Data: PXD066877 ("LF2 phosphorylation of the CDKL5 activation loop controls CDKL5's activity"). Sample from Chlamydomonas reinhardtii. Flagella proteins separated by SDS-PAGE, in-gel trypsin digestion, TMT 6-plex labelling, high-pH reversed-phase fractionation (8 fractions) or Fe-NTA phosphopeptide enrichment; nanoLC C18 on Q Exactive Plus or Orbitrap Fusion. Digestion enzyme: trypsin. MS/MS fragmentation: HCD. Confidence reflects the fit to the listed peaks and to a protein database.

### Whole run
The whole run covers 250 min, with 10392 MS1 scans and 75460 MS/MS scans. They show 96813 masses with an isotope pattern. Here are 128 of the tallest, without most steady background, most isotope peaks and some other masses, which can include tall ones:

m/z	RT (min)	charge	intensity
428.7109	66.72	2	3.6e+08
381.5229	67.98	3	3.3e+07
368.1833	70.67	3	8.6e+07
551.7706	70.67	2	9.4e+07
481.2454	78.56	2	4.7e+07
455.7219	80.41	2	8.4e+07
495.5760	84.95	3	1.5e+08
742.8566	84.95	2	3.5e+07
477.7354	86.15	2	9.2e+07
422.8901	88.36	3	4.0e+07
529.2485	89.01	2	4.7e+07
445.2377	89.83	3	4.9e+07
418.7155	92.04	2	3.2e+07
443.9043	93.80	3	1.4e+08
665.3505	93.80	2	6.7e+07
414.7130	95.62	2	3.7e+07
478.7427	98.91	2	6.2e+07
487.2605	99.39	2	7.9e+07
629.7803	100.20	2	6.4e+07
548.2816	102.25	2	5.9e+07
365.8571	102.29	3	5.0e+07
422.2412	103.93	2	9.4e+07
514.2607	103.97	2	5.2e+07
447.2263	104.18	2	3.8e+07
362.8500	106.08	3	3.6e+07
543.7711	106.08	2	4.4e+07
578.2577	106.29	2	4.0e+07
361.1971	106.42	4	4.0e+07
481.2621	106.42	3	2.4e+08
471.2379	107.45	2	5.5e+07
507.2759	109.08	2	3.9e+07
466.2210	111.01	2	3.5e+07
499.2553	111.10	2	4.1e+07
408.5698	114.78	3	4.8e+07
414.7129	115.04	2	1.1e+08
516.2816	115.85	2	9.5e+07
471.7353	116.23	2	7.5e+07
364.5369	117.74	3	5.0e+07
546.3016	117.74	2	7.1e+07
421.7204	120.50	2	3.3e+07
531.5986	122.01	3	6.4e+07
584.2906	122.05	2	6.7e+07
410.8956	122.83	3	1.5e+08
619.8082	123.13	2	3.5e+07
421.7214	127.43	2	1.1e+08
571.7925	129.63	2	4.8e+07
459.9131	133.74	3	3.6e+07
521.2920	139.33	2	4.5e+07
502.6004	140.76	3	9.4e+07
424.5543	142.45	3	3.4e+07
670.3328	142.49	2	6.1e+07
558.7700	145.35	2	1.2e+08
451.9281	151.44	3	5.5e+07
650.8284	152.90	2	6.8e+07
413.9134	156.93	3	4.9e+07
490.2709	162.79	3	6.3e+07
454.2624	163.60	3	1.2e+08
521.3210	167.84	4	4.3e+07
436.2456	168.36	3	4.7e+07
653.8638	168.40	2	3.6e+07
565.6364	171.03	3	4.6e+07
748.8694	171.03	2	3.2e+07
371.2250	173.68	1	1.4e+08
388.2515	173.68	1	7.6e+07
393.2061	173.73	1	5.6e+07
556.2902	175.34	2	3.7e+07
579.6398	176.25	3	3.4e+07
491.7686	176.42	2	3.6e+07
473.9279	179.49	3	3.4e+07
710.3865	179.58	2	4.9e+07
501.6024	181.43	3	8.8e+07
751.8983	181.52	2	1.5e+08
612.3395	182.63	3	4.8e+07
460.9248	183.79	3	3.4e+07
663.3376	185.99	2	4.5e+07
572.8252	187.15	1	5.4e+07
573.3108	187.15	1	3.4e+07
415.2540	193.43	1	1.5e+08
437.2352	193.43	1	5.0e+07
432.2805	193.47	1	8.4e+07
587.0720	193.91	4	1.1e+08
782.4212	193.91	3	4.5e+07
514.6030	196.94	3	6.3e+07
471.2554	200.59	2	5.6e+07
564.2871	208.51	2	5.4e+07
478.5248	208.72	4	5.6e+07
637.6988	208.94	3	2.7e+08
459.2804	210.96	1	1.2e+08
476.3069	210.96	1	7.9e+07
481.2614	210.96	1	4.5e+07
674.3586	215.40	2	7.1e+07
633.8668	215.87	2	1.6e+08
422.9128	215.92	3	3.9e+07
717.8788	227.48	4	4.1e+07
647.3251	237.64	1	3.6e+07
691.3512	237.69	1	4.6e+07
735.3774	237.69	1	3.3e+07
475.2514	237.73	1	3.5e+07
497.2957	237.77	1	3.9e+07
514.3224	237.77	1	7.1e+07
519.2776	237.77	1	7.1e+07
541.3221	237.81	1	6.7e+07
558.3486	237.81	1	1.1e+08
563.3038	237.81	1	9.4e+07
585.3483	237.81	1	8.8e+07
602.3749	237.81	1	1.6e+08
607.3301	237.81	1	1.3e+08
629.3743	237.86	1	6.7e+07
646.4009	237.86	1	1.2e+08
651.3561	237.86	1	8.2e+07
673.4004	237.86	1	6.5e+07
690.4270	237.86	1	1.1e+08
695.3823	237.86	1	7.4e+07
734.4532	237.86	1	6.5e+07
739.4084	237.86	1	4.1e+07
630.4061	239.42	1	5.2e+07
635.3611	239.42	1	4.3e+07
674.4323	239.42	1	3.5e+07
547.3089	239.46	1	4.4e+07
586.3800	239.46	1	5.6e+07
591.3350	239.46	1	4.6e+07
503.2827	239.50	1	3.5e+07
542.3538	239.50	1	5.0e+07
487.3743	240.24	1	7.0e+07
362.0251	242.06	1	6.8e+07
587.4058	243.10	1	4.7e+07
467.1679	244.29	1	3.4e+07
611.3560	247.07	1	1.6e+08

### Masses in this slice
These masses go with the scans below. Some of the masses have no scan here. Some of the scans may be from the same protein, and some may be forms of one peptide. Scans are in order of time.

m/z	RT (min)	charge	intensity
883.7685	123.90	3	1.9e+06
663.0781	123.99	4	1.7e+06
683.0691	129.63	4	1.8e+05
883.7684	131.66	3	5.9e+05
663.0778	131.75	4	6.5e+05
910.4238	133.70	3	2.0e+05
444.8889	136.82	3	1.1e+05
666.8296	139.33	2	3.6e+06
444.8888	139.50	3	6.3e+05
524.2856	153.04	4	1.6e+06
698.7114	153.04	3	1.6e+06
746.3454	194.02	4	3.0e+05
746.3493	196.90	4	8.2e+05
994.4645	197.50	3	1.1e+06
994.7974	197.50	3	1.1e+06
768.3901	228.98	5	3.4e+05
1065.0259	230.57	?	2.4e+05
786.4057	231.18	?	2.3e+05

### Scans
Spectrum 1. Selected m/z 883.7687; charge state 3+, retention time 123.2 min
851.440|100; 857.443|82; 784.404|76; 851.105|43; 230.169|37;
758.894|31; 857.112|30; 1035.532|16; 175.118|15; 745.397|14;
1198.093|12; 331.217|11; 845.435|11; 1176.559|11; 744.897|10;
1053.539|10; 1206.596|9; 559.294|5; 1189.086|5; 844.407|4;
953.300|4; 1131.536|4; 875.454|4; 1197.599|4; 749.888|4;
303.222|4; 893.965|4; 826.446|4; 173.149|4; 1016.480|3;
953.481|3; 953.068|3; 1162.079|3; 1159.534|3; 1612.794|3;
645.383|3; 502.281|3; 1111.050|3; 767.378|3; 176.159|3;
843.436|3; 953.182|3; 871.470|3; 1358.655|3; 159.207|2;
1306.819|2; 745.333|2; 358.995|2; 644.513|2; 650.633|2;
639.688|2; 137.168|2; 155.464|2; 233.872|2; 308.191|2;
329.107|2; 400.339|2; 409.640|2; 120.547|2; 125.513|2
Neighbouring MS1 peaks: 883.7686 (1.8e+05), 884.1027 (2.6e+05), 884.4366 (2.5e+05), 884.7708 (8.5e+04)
Top hit: (+229.16)-TGGGGGGGGGGGGGSK(+229.16)PAT(+79.97)PQQQQR
How sure: favoured, 80%
Next best: (+229.16)-TGGGGGGGGGGGGGS(+79.97)K(+229.16)PATPQQQQR, outside chance, 10%
Source protein: Uncharacterized protein (CHLRE_15g639100v5, A0A2K3CWR1)
Fragment assignments, taking the likeliest candidate: 175.118 (y1), 230.169 (cleaved tag), 303.222 (a1), 331.217 (b1), 502.281 (b4), 749.888 (b16-H2O 2+), 758.894 (b16 2+), 767.378 (y6-NH3), 784.404 (y6), 844.407 (b10), 851.105 (parent-H3PO4 3+), 851.440 (parent-H3PO4 3+ 13C), 1035.532 (y9-H3PO4), 1111.050 (y24-H3PO4 2+), 1131.536 (y23 2+), 1159.534 (b15)

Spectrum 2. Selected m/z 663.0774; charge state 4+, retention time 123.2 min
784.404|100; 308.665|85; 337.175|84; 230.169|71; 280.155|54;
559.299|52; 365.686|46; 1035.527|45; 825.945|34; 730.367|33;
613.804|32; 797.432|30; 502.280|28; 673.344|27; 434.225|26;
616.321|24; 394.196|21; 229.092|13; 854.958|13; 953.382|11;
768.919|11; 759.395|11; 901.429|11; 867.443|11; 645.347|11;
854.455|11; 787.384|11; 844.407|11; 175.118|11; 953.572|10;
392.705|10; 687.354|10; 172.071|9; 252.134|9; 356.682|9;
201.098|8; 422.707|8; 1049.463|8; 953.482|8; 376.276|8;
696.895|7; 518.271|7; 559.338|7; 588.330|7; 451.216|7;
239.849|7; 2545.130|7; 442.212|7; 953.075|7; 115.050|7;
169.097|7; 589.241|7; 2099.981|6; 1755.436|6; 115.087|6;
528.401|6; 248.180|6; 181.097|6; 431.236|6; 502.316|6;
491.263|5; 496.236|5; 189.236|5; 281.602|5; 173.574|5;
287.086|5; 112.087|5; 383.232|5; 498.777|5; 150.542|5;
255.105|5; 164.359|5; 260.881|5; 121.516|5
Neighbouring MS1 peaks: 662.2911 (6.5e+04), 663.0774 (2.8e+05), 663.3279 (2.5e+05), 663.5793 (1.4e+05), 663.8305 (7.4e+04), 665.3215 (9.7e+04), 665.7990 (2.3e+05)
Top hit: (+229.16)-TGGGGGGGGGGGGGSK(+229.16)PAT(+79.97)PQQQQR
How sure: secure, 99%
Source protein: Uncharacterized protein (CHLRE_15g639100v5, A0A2K3CWR1)
Fragment assignments: 112.087 (immonium R-NH3), 115.050 (internal-GG), 169.097 (internal-PA), 172.071 (internal-GGG), 175.118 (y1), 229.092 (internal-GGGG), 230.169 (cleaved tag), 392.705 (y6 2+), 431.236 (y3), 434.225 (y7-H3PO4 2+), 502.280 (b4), 502.316 (internal-GSK(+229.16)), 518.271 (y9-H3PO4 2+), 559.299 (b5), 559.338 (internal-GGSK(+229.16)), 588.330 (a6), 616.321 (b6), 645.347 (a7), 673.344 (b7), 687.354 (y5), 696.895 (y10-H3PO4 2+), 730.367 (b8), 759.395 (a9), 768.919 (y12-H3PO4 2+), 784.404 (y6), 787.384 (b9), 797.432 (y13-H3PO4 2+), 825.945 (y14-H3PO4 2+), 844.407 (b10), 854.455 (y15-H3PO4 2+), 854.958 (y15-H3PO4 2+ 13C), 867.443 (y7-H3PO4), 901.429 (b11), 1035.527 (y9-H3PO4)

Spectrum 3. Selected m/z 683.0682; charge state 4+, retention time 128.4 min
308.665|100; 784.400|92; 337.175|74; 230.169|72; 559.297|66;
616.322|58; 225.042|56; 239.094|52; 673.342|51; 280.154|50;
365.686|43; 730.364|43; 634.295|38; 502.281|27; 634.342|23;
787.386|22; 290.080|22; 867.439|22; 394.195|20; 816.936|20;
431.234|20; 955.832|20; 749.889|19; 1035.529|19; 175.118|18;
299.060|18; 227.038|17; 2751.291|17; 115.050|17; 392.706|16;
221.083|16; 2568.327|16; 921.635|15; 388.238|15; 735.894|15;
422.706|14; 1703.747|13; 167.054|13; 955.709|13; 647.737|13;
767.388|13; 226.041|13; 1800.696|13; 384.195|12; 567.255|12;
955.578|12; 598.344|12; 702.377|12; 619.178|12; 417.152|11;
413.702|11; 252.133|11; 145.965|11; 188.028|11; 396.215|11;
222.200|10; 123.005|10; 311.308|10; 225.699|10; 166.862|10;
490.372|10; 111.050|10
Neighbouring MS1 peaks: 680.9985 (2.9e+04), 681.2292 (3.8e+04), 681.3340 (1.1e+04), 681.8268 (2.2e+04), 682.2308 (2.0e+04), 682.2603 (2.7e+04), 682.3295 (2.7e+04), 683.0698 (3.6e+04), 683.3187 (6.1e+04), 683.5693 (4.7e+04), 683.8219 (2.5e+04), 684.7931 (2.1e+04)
Compared with scan 2, the neutral mass is about 79.96 Da heavier. Recurring here: that scan's b6, b7, b8, b9, y1, y3, y6 and y6 2+.
Top hit: (+229.16)-TGGGGGGGGGGGGGS(+79.97)K(+229.16)PAT(+79.97)PQQQQR
How sure: secure, 99%
Source protein: Uncharacterized protein (CHLRE_15g639100v5, A0A2K3CWR1)
Fragment assignments: 175.118 (y1), 230.169 (cleaved tag), 384.195 (y6-NH3 2+), 388.238 (b2), 392.706 (y6 2+), 431.234 (y3), 502.281 (b4), 559.297 (b5), 567.255 (y9 2+), 616.322 (b6), 673.342 (b7), 730.364 (b8), 749.889 (b16-H3PO4 2+), 784.400 (y6), 787.386 (b9), 867.439 (y7-H3PO4), 1035.529 (y9-H3PO4)

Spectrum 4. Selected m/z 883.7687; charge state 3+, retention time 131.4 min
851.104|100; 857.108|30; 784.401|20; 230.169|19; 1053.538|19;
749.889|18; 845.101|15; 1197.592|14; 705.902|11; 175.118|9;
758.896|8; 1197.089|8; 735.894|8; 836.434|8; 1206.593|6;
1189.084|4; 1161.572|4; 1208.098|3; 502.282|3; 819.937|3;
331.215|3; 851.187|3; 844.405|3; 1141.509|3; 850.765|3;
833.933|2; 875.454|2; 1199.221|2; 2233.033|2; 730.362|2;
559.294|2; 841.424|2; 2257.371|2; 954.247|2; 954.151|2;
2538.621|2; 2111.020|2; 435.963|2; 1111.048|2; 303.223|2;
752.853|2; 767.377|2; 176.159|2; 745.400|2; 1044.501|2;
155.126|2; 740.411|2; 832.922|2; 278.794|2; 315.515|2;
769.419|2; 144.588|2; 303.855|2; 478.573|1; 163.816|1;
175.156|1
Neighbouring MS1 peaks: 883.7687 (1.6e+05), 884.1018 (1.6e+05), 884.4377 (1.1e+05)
Same neutral mass as scan 2, at another charge, but 8 min later. A modification may sit on another residue here, which would move the fragments between the two sites. Shared peaks include scan 2's b4, b5, b8, b10, y1 and y6.
Top hit: (+229.16)-TGGGGGGGGGGGGGS(+79.97)K(+229.16)PATPQQQQR
How sure: probable, 90%
Source protein: Uncharacterized protein (CHLRE_15g639100v5, A0A2K3CWR1)
Fragment assignments: 175.118 (y1), 230.169 (cleaved tag), 303.223 (a1), 331.215 (b1), 502.282 (b4), 559.294 (b5), 705.902 (y10 2+), 730.362 (b8), 740.411 (y11-H3PO4 2+), 749.889 (b16-H3PO4 2+), 767.377 (y6-NH3), 784.401 (y6), 833.933 (b18-H3PO4 2+), 844.405 (b10), 851.104 (parent-H3PO4 3+), 1053.538 (y9), 1111.048 (y24-H3PO4 2+), 1141.509 (b15-H3PO4), 1189.084 (b24-H3PO4 2+)

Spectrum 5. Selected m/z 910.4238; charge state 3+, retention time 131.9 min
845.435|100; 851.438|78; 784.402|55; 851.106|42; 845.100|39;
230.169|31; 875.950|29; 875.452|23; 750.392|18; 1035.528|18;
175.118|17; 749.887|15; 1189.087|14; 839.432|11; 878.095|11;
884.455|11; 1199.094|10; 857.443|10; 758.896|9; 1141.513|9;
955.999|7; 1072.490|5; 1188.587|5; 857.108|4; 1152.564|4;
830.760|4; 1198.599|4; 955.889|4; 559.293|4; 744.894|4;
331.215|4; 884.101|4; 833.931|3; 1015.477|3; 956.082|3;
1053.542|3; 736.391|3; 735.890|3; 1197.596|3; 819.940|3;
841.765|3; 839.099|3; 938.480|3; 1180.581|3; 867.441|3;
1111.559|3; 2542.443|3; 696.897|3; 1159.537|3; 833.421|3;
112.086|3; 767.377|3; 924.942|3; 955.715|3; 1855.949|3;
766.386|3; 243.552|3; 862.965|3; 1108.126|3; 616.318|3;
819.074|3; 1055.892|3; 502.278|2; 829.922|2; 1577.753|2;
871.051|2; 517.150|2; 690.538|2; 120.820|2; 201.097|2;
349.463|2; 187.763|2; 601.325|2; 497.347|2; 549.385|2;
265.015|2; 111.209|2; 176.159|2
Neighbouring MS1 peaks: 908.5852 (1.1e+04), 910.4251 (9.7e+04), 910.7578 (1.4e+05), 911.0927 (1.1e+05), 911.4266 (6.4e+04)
The same neutral mass as scan 3, at another charge, but 3 min later. Shared peaks include scan 3's b4, b6, y1 and y6.
Top hit: (+229.16)-TGGGGGGGGGGGGGS(+79.97)K(+229.16)PAT(+79.97)PQQQQR
How sure: secure, 99%
Source protein: Uncharacterized protein (CHLRE_15g639100v5, A0A2K3CWR1)
Fragment assignments: 112.086 (immonium R-NH3), 175.118 (y1), 230.169 (cleaved tag), 331.215 (b1), 502.278 (b4), 616.318 (b6), 696.897 (y10-H3PO4 2+), 749.887 (b16-H3PO4 2+), 750.392 (b16-H3PO4 2+ 13C), 767.377 (y6-NH3), 784.402 (y6), 833.931 (b18-H3PO4 2+), 867.441 (y7-H3PO4), 938.480 (y8-H3PO4), 1015.477 (b13), 1035.528 (y9-H3PO4), 1072.490 (b14), 1141.513 (b15-H3PO4)

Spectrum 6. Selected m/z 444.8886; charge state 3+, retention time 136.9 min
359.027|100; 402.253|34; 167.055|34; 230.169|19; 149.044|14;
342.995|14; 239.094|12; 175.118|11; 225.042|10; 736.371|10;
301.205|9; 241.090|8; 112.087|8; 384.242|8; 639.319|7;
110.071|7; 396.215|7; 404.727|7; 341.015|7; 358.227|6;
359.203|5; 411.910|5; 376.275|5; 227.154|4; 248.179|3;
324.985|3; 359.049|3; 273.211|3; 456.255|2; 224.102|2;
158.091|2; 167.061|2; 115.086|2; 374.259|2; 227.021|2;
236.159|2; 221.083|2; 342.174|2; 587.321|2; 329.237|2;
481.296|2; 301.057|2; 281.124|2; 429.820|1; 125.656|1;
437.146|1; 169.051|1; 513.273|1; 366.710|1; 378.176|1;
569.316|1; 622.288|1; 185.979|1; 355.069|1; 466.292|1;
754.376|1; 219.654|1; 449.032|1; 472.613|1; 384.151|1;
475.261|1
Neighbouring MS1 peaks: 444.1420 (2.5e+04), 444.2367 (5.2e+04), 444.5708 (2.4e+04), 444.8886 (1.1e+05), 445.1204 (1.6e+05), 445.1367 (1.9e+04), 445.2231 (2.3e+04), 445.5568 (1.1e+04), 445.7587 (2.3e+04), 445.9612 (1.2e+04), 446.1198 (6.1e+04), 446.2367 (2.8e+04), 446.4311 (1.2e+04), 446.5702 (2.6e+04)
Top hit: (+229.16)-ATPPGS(+79.97)GPPSR
How sure: probable, 95%
Source protein: Uncharacterized protein (CHLRE_15g639100v5, A0A2K3CWR1)
Fragment assignments: 112.087 (immonium R-NH3), 158.091 (y1-NH3), 175.118 (y1), 230.169 (cleaved tag), 273.211 (a1), 301.205 (b1), 342.174 (y3-NH3), 359.203 (y3), 374.259 (a2), 384.242 (b2-H2O), 402.253 (b2), 456.255 (y4), 481.296 (b3-H2O), 513.273 (y5), 639.319 (y7-H3PO4), 736.371 (y8-H3PO4)

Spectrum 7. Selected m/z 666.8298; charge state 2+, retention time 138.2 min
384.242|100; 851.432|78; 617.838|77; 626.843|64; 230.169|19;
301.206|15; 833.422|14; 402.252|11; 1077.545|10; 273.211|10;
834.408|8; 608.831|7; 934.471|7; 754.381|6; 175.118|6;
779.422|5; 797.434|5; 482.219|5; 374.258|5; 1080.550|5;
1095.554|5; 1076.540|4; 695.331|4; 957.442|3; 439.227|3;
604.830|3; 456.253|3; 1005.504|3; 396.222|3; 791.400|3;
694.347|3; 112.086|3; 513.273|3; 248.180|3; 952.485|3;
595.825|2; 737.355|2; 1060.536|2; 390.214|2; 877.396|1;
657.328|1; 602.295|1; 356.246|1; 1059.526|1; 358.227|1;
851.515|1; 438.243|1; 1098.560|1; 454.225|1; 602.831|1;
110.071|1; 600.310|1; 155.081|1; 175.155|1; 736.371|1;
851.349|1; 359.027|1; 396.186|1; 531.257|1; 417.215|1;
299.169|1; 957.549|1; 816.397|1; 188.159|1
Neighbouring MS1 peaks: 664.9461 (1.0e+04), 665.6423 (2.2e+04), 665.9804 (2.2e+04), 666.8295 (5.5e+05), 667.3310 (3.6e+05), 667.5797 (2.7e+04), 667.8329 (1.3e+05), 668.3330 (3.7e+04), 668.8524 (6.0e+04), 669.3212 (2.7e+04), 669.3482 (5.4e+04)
Same neutral mass as scan 6, in a different charge state. A modification may sit on another residue here, which would move the fragments between the two sites. The peaks in common include scan 6's b1, y1, y4 and y5.
Top hit: (+229.16)-AT(+79.97)PPGSGPPSR
How sure: secure, 99%
Source protein: Uncharacterized protein (CHLRE_15g639100v5, A0A2K3CWR1)
Fragment assignments: 112.086 (immonium R-NH3), 155.081 (internal-PG), 175.118 (y1), 230.169 (cleaved tag), 273.211 (a1), 301.206 (b1), 384.242 (b2-H3PO4), 396.186 (internal-PPGSG), 417.215 (y9-H2O 2+), 438.243 (y4-H2O), 439.227 (y4-NH3), 454.225 (a2), 456.253 (y4), 482.219 (b2), 513.273 (y5), 600.310 (y6), 617.838 (parent-H3PO4 2+), 657.328 (y7), 736.371 (y8-H2O), 737.355 (y8-NH3), 754.381 (y8), 779.422 (b7-H3PO4), 833.422 (y9-H2O), 834.408 (y9-NH3), 851.432 (y9), 877.396 (b7), 934.471 (y10-H3PO4)

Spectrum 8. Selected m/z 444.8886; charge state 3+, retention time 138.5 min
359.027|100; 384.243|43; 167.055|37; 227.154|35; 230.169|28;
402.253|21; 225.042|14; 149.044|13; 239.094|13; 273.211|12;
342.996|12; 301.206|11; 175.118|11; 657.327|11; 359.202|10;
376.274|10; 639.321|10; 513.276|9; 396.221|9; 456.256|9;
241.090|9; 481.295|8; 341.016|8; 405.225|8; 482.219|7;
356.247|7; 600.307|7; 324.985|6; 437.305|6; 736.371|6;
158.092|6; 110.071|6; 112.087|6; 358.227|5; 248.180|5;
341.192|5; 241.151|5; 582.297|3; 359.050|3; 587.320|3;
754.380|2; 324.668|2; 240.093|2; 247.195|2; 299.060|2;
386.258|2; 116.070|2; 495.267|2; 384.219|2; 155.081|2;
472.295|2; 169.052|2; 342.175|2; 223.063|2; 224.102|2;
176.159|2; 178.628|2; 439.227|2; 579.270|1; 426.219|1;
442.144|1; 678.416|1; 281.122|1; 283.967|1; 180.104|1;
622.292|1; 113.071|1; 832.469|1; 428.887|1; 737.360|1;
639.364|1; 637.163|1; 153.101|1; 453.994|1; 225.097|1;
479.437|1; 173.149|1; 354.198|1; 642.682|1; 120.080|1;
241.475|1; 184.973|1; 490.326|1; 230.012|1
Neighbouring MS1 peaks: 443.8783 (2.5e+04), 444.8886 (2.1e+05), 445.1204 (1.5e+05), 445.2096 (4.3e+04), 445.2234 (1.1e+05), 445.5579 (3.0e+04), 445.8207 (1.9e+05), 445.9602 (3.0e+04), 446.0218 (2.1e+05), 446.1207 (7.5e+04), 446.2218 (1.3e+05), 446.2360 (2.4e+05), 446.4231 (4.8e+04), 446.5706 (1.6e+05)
Same precursor as scan 6, but 2 min later. A modification may sit on another residue here, which would move the fragments between the two sites. Recurring here: scan 6's b1, y1, y3, y4 and y5.
Top hit: (+229.16)-AT(+79.97)PPGSGPPSR
How sure: secure, 99%
Source protein: Uncharacterized protein (CHLRE_15g639100v5, A0A2K3CWR1)
Fragment assignments: 112.087 (immonium R-NH3), 158.092 (y1-NH3), 175.118 (y1), 180.104 (y3 2+), 230.169 (cleaved tag), 273.211 (a1), 301.206 (b1), 341.192 (y3-H2O), 342.175 (y3-NH3), 359.202 (y3), 384.243 (b2-H3PO4), 426.219 (y9 2+), 439.227 (y4-NH3), 456.256 (y4), 481.295 (b3-H3PO4), 482.219 (b2), 495.267 (y5-H2O), 513.276 (y5), 579.270 (b3), 582.297 (y6-H2O), 600.307 (y6), 639.321 (y7-H2O), 657.327 (y7), 736.371 (y8-H2O), 737.360 (y8-NH3), 754.380 (y8)

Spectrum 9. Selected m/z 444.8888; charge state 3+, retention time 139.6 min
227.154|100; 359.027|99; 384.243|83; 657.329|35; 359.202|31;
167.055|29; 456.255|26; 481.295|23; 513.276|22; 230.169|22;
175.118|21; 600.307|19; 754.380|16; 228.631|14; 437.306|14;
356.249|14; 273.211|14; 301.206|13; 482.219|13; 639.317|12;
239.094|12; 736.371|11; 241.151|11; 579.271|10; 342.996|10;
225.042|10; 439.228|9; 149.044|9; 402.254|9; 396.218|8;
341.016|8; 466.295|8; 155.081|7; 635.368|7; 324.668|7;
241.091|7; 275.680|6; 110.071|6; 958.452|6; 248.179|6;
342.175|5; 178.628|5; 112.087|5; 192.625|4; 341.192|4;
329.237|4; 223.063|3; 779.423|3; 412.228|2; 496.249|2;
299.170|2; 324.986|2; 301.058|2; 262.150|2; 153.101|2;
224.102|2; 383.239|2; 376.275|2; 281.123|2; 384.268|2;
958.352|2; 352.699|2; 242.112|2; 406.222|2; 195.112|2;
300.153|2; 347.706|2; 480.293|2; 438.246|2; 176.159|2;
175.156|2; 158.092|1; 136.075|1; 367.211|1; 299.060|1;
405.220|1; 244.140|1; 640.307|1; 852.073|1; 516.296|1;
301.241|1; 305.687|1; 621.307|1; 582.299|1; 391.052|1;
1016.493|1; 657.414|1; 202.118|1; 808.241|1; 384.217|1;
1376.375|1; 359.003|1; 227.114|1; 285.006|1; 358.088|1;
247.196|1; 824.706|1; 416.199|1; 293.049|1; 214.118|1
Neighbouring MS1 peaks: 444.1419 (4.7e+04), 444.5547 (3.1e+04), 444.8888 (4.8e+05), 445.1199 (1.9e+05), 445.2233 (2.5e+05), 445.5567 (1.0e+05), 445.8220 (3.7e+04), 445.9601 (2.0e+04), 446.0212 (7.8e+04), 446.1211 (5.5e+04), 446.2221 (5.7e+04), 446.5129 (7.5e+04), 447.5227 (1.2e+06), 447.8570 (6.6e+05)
Same neutral mass as scan 7, at another charge. Shared peaks include that scan's b1, b2, y1, y4, y5, y6, y7 and y8.
Top hit: (+229.16)-AT(+79.97)PPGSGPPSR
How sure: secure, 99%
Source protein: Uncharacterized protein (CHLRE_15g639100v5, A0A2K3CWR1)
Fragment assignments: 112.087 (immonium R-NH3), 155.081 (internal-PG), 158.092 (y1-NH3), 175.118 (y1), 195.112 (internal-PP), 224.102 (internal-PGS-H2O), 228.631 (y4 2+), 230.169 (cleaved tag), 242.112 (internal-PGS), 244.140 (y2-H2O), 262.150 (y2), 273.211 (a1), 301.206 (b1), 341.192 (y3-H2O), 342.175 (y3-NH3), 359.202 (y3), 384.243 (b2-H3PO4), 412.228 (parent-H3PO4 3+), 438.246 (y4-H2O), 439.228 (y4-NH3), 456.255 (y4), 481.295 (b3-H3PO4), 482.219 (b2), 496.249 (y5-NH3), 513.276 (y5), 579.271 (b3), 582.299 (y6-H2O), 600.307 (y6), 635.368 (b5-H3PO4), 639.317 (y7-H2O), 640.307 (y7-NH3), 657.329 (y7), 736.371 (y8-H2O), 754.380 (y8), 779.423 (b7-H3PO4)

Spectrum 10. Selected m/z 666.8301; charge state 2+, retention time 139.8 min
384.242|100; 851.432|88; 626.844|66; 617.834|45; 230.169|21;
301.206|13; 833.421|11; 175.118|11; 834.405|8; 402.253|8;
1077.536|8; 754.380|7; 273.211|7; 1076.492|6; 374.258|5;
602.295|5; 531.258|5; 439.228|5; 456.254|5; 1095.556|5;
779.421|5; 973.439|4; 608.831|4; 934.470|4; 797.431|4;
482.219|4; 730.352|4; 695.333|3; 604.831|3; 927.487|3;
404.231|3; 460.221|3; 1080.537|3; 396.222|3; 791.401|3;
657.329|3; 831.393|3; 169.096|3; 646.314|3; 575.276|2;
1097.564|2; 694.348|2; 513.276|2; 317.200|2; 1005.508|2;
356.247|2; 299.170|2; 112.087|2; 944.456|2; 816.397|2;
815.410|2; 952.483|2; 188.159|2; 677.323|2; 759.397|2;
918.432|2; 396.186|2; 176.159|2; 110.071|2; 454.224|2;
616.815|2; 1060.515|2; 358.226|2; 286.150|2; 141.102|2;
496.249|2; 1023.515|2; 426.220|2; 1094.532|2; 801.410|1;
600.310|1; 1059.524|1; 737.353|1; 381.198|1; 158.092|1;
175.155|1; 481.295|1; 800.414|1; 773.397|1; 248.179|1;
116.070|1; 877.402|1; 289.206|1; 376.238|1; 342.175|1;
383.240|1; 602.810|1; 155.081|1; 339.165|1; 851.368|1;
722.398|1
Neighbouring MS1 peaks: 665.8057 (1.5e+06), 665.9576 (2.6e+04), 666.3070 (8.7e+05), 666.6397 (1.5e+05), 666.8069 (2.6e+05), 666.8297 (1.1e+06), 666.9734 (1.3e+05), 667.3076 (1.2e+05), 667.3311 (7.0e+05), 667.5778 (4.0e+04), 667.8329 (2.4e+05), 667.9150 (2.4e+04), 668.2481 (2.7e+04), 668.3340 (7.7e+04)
Same precursor as scan 7, but 2 min later. The peaks in common include that scan's b7, y1, y4, y5, y6, y7, y8 and y9.
Top hit: (+229.16)-AT(+79.97)PPGSGPPSR
How sure: secure, 99%
Source protein: Uncharacterized protein (CHLRE_15g639100v5, A0A2K3CWR1)
Fragment assignments: 112.087 (immonium R-NH3), 155.081 (internal-PG), 158.092 (y1-NH3), 175.118 (y1), 230.169 (cleaved tag), 273.211 (a1), 301.206 (b1), 339.165 (internal-PPGS), 342.175 (y3-NH3), 384.242 (b2-H3PO4), 396.186 (internal-PPGSG), 426.220 (y9 2+), 439.228 (y4-NH3), 454.224 (a2), 456.254 (y4), 481.295 (b3-H3PO4), 482.219 (b2), 496.249 (y5-NH3), 513.276 (y5), 600.310 (y6), 617.834 (parent-H3PO4 2+), 657.329 (y7), 722.398 (b6-H3PO4), 737.353 (y8-NH3), 754.380 (y8), 779.421 (b7-H3PO4), 833.421 (y9-H2O), 834.405 (y9-NH3), 851.432 (y9), 877.402 (b7), 934.470 (y10-H3PO4)

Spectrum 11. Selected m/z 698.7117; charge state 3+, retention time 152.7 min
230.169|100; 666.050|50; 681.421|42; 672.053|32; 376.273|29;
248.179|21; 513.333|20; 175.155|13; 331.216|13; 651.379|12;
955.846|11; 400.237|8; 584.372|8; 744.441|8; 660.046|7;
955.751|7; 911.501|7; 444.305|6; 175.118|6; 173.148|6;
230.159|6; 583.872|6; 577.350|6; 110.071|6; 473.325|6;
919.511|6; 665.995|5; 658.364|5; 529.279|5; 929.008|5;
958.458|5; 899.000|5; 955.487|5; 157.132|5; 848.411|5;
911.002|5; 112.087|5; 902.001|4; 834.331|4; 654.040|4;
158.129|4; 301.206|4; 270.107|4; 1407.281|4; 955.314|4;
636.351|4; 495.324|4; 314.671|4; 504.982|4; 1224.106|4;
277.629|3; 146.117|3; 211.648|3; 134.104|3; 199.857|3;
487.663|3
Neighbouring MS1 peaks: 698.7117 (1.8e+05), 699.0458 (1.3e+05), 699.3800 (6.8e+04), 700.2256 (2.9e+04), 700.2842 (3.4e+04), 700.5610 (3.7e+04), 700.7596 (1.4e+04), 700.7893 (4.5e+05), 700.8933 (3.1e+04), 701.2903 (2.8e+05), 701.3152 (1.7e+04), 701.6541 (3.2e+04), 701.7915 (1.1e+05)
Top hit: (+229.16)-TS(+79.97)ETAEGAK(+229.16)PAHK(+229.16)
How sure: probable, 85%
Next best: (+229.16)-TSET(+79.97)AEGAK(+229.16)PAHK(+229.16), outside chance, 10%
Source protein: Uncharacterized protein (CHLRE_15g639100v5, A0A2K3CWR1)
Fragment assignments, taking the likeliest candidate: 110.071 (immonium H), 230.169 (cleaved tag), 331.216 (b1), 376.273 (y1), 400.237 (b2-H3PO4), 495.324 (y2-H2O), 513.333 (y2), 529.279 (b3-H3PO4), 583.872 (y7 2+), 584.372 (y3), 658.364 (b9-H3PO4 2+), 666.050 (parent-H3PO4 3+), 681.421 (y4), 958.458 (b8-H3PO4)

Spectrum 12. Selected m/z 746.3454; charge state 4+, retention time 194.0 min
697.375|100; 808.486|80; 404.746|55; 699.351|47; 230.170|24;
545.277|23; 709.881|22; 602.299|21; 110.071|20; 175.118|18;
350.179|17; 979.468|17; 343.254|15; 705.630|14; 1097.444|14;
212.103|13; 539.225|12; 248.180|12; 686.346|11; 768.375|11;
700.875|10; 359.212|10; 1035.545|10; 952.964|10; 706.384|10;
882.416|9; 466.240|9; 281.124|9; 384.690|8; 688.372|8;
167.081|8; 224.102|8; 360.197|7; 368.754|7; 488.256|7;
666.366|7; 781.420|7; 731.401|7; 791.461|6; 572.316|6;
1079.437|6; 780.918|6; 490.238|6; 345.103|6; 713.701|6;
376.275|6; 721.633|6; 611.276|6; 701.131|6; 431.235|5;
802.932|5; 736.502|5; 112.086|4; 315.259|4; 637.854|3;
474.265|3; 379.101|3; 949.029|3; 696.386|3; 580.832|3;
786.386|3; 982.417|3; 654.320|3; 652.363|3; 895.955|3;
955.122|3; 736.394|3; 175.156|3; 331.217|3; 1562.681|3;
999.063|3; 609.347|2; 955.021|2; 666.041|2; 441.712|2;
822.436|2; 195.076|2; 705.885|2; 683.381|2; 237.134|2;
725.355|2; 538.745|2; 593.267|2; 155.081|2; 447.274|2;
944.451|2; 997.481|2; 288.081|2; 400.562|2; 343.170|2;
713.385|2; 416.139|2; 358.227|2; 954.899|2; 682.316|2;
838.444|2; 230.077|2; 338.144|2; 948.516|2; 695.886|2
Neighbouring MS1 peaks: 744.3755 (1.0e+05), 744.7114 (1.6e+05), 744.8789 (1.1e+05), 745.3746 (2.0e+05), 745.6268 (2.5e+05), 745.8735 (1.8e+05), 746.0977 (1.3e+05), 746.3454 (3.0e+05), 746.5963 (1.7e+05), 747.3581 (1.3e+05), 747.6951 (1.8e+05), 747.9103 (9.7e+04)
Top hit: (+229.16)-IPRPDPPASGGGSAAGGDDPNS(+79.97)PGGGAGGAR at M+1
How sure: secure, 99%
Source protein: Uncharacterized protein (CHLRE_15g639100v5, A0A2K3CWR1)
Fragment assignments: 112.086 (immonium R-NH3), 155.081 (internal-PG), 175.118 (y1), 212.103 (internal-PN), 230.077 (internal-GGD), 230.170 (cleaved tag), 288.081 (internal-GDD), 315.259 (a1), 343.170 (y4-NH3), 343.254 (b1), 345.103 (internal-GGDD), 350.179 (y9 2+), 360.197 (y4), 379.101 (internal-PNS(+79.97)), 384.690 (y10-H3PO4 2+), 404.746 (b5 2+), 431.235 (y5), 441.712 (y11-H3PO4 2+), 466.240 (internal-PRPD), 488.256 (y6), 490.238 (y12-H3PO4 2+), 539.225 (y12 2+), 545.277 (y7), 572.316 (b9-NH3 2+), 580.832 (b9 2+), 602.299 (y8), 609.347 (b10 2+), 637.854 (b11 2+), 666.366 (b12 2+), 699.351 (y9), 700.875 (b13-H2O 2+), 709.881 (b13 2+), 736.394 (b14-H2O 2+), 768.375 (y10-H3PO4), 780.918 (b15 2+), 781.420 (b15 2+ 13C), 791.461 (b5-NH3), 808.486 (b5), 882.416 (y11-H3PO4), 944.451 (b19-NH3 2+), 952.964 (b19 2+), 979.468 (y12-H3PO4)

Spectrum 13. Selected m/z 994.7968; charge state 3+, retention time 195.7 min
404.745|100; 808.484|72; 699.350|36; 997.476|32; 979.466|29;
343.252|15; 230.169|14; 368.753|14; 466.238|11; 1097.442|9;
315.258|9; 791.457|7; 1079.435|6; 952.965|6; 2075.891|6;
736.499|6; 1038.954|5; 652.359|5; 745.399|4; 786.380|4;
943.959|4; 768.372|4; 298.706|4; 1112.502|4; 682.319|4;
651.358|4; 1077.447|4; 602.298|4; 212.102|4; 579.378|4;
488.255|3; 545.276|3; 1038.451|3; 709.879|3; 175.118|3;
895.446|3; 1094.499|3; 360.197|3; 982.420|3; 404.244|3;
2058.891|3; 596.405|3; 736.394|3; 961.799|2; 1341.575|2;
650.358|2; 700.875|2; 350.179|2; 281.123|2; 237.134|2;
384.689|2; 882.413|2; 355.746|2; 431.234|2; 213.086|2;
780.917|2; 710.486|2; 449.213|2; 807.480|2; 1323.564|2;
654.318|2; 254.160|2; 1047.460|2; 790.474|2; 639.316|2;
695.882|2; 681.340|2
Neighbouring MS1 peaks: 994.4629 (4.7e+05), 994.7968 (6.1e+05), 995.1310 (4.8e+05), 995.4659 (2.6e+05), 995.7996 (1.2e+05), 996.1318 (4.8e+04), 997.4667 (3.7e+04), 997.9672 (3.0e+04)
Top hit: (+229.16)-IPRPDPPASGGGSAAGGDDPNS(+79.97)PGGGAGGAR at M+1
How sure: secure, 98%
Source protein: Uncharacterized protein (CHLRE_15g639100v5, A0A2K3CWR1)
Fragment assignments: 175.118 (y1), 212.102 (internal-PN), 213.086 (internal-PD), 230.169 (cleaved tag), 254.160 (internal-PR), 298.706 (b3 2+), 315.258 (a1), 343.252 (b1), 350.179 (y9 2+), 360.197 (y4), 384.689 (y10-H3PO4 2+), 404.745 (b5 2+), 431.234 (y5), 466.238 (internal-PRPD), 488.255 (y6), 545.276 (y7), 579.378 (b3-NH3), 596.405 (b3), 602.298 (y8), 682.319 (y9-NH3), 699.350 (y9), 700.875 (b13-H2O 2+), 709.879 (b13 2+), 736.394 (b14-H2O 2+), 745.399 (b14 2+), 768.372 (y10-H3PO4), 780.917 (b15 2+), 790.474 (b5-H2O), 791.457 (b5-NH3), 808.484 (b5), 882.413 (y11-H3PO4), 895.446 (b18 2+), 943.959 (b19-H2O 2+), 952.965 (b19 2+), 961.799 (parent-H3PO4 3+), 979.466 (y12-H3PO4), 1038.451 (y26-H3PO4 2+), 1038.954 (y26-H3PO4 2+ 13C), 1077.447 (y12), 1094.499 (y13-H3PO4), 1323.564 (y16-H3PO4), 2075.891 (y26-H3PO4)

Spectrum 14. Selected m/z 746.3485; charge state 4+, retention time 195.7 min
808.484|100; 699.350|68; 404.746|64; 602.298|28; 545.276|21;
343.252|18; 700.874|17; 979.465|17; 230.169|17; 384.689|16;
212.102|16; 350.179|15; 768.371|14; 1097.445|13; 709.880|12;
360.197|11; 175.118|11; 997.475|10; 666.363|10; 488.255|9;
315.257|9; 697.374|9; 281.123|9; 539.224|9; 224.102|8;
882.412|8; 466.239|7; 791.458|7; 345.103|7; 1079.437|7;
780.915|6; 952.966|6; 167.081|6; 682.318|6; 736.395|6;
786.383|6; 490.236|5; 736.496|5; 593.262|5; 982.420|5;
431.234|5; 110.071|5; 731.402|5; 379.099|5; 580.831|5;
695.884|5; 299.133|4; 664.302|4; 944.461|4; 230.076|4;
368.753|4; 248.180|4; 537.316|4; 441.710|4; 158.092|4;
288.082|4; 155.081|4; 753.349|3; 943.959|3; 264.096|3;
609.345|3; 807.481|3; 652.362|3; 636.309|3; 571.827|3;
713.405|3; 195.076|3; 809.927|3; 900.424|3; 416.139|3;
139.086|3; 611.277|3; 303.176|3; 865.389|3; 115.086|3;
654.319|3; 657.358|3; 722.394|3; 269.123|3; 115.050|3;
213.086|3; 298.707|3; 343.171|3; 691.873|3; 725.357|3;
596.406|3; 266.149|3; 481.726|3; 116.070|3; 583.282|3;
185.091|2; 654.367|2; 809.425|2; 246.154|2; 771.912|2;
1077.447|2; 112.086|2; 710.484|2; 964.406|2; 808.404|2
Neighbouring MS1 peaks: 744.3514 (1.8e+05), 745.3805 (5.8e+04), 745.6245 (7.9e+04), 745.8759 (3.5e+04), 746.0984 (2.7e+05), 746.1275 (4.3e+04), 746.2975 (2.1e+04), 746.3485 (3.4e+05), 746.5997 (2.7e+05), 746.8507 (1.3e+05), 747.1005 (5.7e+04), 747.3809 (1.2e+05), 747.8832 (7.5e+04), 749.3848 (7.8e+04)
Top hit: (+229.16)-IPRPDPPASGGGSAAGGDDPNS(+79.97)PGGGAGGAR at M+1
How sure: secure, 99%
Source protein: Uncharacterized protein (CHLRE_15g639100v5, A0A2K3CWR1)
Fragment assignments: 112.086 (immonium R-NH3), 115.050 (internal-GG), 155.081 (internal-PG), 158.092 (y1-NH3), 175.118 (y1), 185.091 (internal-PD-CO), 212.102 (internal-PN), 213.086 (internal-PD), 230.076 (internal-GGD), 230.169 (cleaved tag), 246.154 (y2), 266.149 (internal-PPA), 269.123 (internal-PGGG), 288.082 (internal-GDD), 298.707 (b3 2+), 303.176 (y3), 315.257 (a1), 343.171 (y4-NH3), 343.252 (b1), 345.103 (internal-GGDD), 350.179 (y9 2+), 360.197 (y4), 379.099 (internal-PNS(+79.97)), 384.689 (y10-H3PO4 2+), 404.746 (b5 2+), 431.234 (y5), 441.710 (y11-H3PO4 2+), 466.239 (internal-PRPD), 488.255 (y6), 490.236 (y12-H3PO4 2+), 537.316 (b8 2+), 539.224 (y12 2+), 545.276 (y7), 571.827 (b9-H2O 2+), 580.831 (b9 2+), 596.406 (b3), 602.298 (y8), 609.345 (b10 2+), 657.358 (b12-H2O 2+), 666.363 (b12 2+), 682.318 (y9-NH3), 699.350 (y9), 700.874 (b13-H2O 2+), 709.880 (b13 2+), 736.395 (b14-H2O 2+), 768.371 (y10-H3PO4), 771.912 (b15-H2O 2+), 780.915 (b15 2+), 791.458 (b5-NH3), 808.484 (b5), 809.425 (b16 2+), 809.927 (b16 2+ 13C), 882.412 (y11-H3PO4), 943.959 (b19-H2O 2+), 944.461 (b19-H2O 2+ 13C), 952.966 (b19 2+), 979.465 (y12-H3PO4), 1077.447 (y12)

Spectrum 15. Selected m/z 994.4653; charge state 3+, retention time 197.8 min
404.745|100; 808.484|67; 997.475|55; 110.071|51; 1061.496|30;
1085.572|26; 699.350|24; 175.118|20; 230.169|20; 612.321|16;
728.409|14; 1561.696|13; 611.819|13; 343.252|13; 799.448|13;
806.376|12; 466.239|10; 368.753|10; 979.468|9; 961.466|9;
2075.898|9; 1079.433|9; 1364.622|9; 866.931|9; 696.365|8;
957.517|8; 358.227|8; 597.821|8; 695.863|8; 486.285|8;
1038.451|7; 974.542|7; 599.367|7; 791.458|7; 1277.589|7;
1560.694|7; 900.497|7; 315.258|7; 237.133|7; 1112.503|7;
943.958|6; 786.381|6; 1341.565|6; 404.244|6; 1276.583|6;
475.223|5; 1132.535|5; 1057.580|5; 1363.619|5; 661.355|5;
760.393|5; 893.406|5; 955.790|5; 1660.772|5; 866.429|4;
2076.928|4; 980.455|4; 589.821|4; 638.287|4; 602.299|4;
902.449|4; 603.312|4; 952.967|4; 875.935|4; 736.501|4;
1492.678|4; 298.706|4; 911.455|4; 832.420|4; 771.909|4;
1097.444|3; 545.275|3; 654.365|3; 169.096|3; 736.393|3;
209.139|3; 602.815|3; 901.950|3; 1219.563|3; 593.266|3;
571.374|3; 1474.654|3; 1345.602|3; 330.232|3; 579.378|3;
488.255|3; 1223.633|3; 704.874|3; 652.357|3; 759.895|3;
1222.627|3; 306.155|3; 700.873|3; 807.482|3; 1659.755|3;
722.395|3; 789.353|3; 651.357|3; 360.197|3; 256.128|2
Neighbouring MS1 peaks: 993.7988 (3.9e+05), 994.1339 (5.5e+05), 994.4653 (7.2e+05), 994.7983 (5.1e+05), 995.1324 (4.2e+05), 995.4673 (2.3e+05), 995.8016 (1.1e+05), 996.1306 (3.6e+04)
Top hit: (+229.16)-IPRPDPPASGGGS(+79.97)AAGGDDPNSPGGGAGGAR
How sure: uncertain, 60%
Next best: (+229.16)-IPRPDPPAS(+79.97)GGGSAAGGDDPNSPGGGAGGAR, outside chance, 35%
Source protein: Uncharacterized protein (CHLRE_15g639100v5, A0A2K3CWR1)
Fragment assignments, taking the likeliest candidate: 169.096 (internal-PA), 175.118 (y1), 230.169 (cleaved tag), 256.128 (internal-PAS), 298.706 (b3 2+), 315.258 (a1), 343.252 (b1), 360.197 (y4), 404.745 (b5 2+), 466.239 (internal-PRPD), 488.255 (y6), 545.275 (y7), 579.378 (b3-NH3), 602.299 (y8), 699.350 (y9), 700.873 (b13-H3PO4 2+), 736.393 (b14-H3PO4 2+), 771.909 (b15-H3PO4 2+), 786.381 (y10), 791.458 (b5-NH3), 808.484 (b5), 943.958 (b19-H3PO4 2+), 979.468 (y12-H2O), 980.455 (y12-NH3), 997.475 (y12), 1038.451 (y26-H3PO4 2+), 1112.503 (y13), 1341.565 (y16), 2075.898 (y26-H3PO4)

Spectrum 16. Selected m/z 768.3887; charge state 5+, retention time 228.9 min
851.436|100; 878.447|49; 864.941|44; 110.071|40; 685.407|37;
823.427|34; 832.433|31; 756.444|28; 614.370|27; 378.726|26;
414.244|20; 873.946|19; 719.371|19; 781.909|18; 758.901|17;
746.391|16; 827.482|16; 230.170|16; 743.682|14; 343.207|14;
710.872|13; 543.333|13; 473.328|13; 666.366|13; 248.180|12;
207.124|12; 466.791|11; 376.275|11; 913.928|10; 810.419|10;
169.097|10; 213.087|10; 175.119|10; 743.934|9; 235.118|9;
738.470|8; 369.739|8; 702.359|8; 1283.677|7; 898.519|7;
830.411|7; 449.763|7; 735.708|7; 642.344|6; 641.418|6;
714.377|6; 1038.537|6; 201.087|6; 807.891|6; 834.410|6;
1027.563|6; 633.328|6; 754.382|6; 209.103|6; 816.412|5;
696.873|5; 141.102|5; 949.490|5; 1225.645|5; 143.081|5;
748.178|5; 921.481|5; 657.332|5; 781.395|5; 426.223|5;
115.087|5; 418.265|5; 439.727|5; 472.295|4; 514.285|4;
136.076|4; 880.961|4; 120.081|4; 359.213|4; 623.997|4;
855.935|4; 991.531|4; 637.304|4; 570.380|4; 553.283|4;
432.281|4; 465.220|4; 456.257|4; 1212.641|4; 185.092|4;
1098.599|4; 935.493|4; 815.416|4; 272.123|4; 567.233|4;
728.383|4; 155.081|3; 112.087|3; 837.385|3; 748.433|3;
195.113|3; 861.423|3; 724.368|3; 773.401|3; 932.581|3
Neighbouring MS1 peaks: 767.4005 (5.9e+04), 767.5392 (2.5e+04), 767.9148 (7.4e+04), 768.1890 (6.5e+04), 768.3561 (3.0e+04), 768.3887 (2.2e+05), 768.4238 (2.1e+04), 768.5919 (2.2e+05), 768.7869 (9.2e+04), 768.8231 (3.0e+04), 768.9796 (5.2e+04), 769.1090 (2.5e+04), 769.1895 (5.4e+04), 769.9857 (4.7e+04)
Top hit: (+229.16)-ELAAAAAAEANAHAATPHLPDINAGRAT(+79.97)PPGSGPPSR at M+1
How sure: secure, 99%
Source protein: Uncharacterized protein (CHLRE_15g639100v5, A0A2K3CWR1)
Fragment assignments: 110.071 (immonium H), 112.087 (immonium R-NH3), 115.087 (internal-AA-CO), 143.081 (internal-AA), 155.081 (internal-PG), 175.119 (y1), 185.092 (internal-PS), 195.113 (internal-PP), 201.087 (internal-AE), 207.124 (internal-PH-CO), 209.103 (internal-AH), 213.087 (internal-PD), 230.170 (cleaved tag), 235.118 (internal-PH), 272.123 (internal-AAE), 359.213 (b1), 426.223 (y9 2+), 456.257 (y4), 472.295 (b2), 543.333 (b3), 614.370 (b4), 633.328 (b18 3+), 657.332 (y7), 685.407 (b5), 702.359 (b13-NH3 2+), 710.872 (b13 2+), 746.391 (b14 2+), 754.382 (y8), 756.444 (b6), 758.901 (y16-H3PO4 2+), 773.401 (b15-NH3 2+), 781.909 (b15 2+), 807.891 (y16 2+), 816.412 (y17-H3PO4 2+), 823.427 (b16-H2O 2+), 827.482 (b7), 832.433 (b16 2+), 834.410 (y9-NH3), 851.436 (y9), 864.941 (y18-H3PO4 2+), 880.961 (b17 2+), 898.519 (b8), 913.928 (y18 2+), 921.481 (y19-H3PO4 2+), 949.490 (b18 2+), 1027.563 (b9), 1038.537 (y21-H3PO4 2+), 1098.599 (b10), 1212.641 (b11), 1225.645 (b23 2+), 1283.677 (b12)

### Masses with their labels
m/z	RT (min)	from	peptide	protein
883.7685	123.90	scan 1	(+229.16)-TGGGGGGGGGGGGGSK(+229.16)PAT(+79.97)PQQQQR (site uncertain)	Uncharacterized protein (A0A2K3CWR1)
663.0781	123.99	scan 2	(+229.16)-TGGGGGGGGGGGGGSK(+229.16)PAT(+79.97)PQQQQR	Uncharacterized protein (A0A2K3CWR1)
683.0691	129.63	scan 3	(+229.16)-TGGGGGGGGGGGGGS(+79.97)K(+229.16)PAT(+79.97)PQQQQR	Uncharacterized protein (A0A2K3CWR1)
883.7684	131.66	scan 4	(+229.16)-TGGGGGGGGGGGGGS(+79.97)K(+229.16)PATPQQQQR	Uncharacterized protein (A0A2K3CWR1)
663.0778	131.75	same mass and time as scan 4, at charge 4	(+229.16)-TGGGGGGGGGGGGGS(+79.97)K(+229.16)PATPQQQQR	Uncharacterized protein (A0A2K3CWR1)
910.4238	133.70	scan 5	(+229.16)-TGGGGGGGGGGGGGS(+79.97)K(+229.16)PAT(+79.97)PQQQQR	Uncharacterized protein (A0A2K3CWR1)
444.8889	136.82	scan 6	(+229.16)-ATPPGS(+79.97)GPPSR	Uncharacterized protein (A0A2K3CWR1)
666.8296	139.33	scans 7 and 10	(+229.16)-AT(+79.97)PPGSGPPSR	Uncharacterized protein (A0A2K3CWR1)
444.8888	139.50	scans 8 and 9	(+229.16)-AT(+79.97)PPGSGPPSR	Uncharacterized protein (A0A2K3CWR1)
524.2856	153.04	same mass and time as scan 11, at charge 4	(+229.16)-TS(+79.97)ETAEGAK(+229.16)PAHK(+229.16) (site uncertain)	Uncharacterized protein (A0A2K3CWR1)
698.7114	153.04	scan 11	(+229.16)-TS(+79.97)ETAEGAK(+229.16)PAHK(+229.16) (site uncertain)	Uncharacterized protein (A0A2K3CWR1)
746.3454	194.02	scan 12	(+229.16)-IPRPDPPASGGGSAAGGDDPNS(+79.97)PGGGAGGAR at M+1	Uncharacterized protein (A0A2K3CWR1)
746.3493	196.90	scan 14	(+229.16)-IPRPDPPASGGGSAAGGDDPNS(+79.97)PGGGAGGAR at M+1	Uncharacterized protein (A0A2K3CWR1)
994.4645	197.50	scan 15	(+229.16)-IPRPDPPASGGGS(+79.97)AAGGDDPNSPGGGAGGAR (site uncertain)	Uncharacterized protein (A0A2K3CWR1)
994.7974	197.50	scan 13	(+229.16)-IPRPDPPASGGGSAAGGDDPNS(+79.97)PGGGAGGAR at M+1	Uncharacterized protein (A0A2K3CWR1)
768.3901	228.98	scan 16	(+229.16)-ELAAAAAAEANAHAATPHLPDINAGRAT(+79.97)PPGSGPPSR at M+1	Uncharacterized protein (A0A2K3CWR1)
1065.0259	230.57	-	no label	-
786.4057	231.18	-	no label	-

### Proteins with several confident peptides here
- Scans 1, 2, 3, 4, 5, 6, 7, 8, 9, 10, 11, 12, 13, 14, 15 and 16: 5 peptides of Uncharacterized protein (CHLRE_15g639100v5, A0A2K3CWR1). These scans cover residues 35-47, 166-190, 193-229 and 295-325 of its 1070 residues.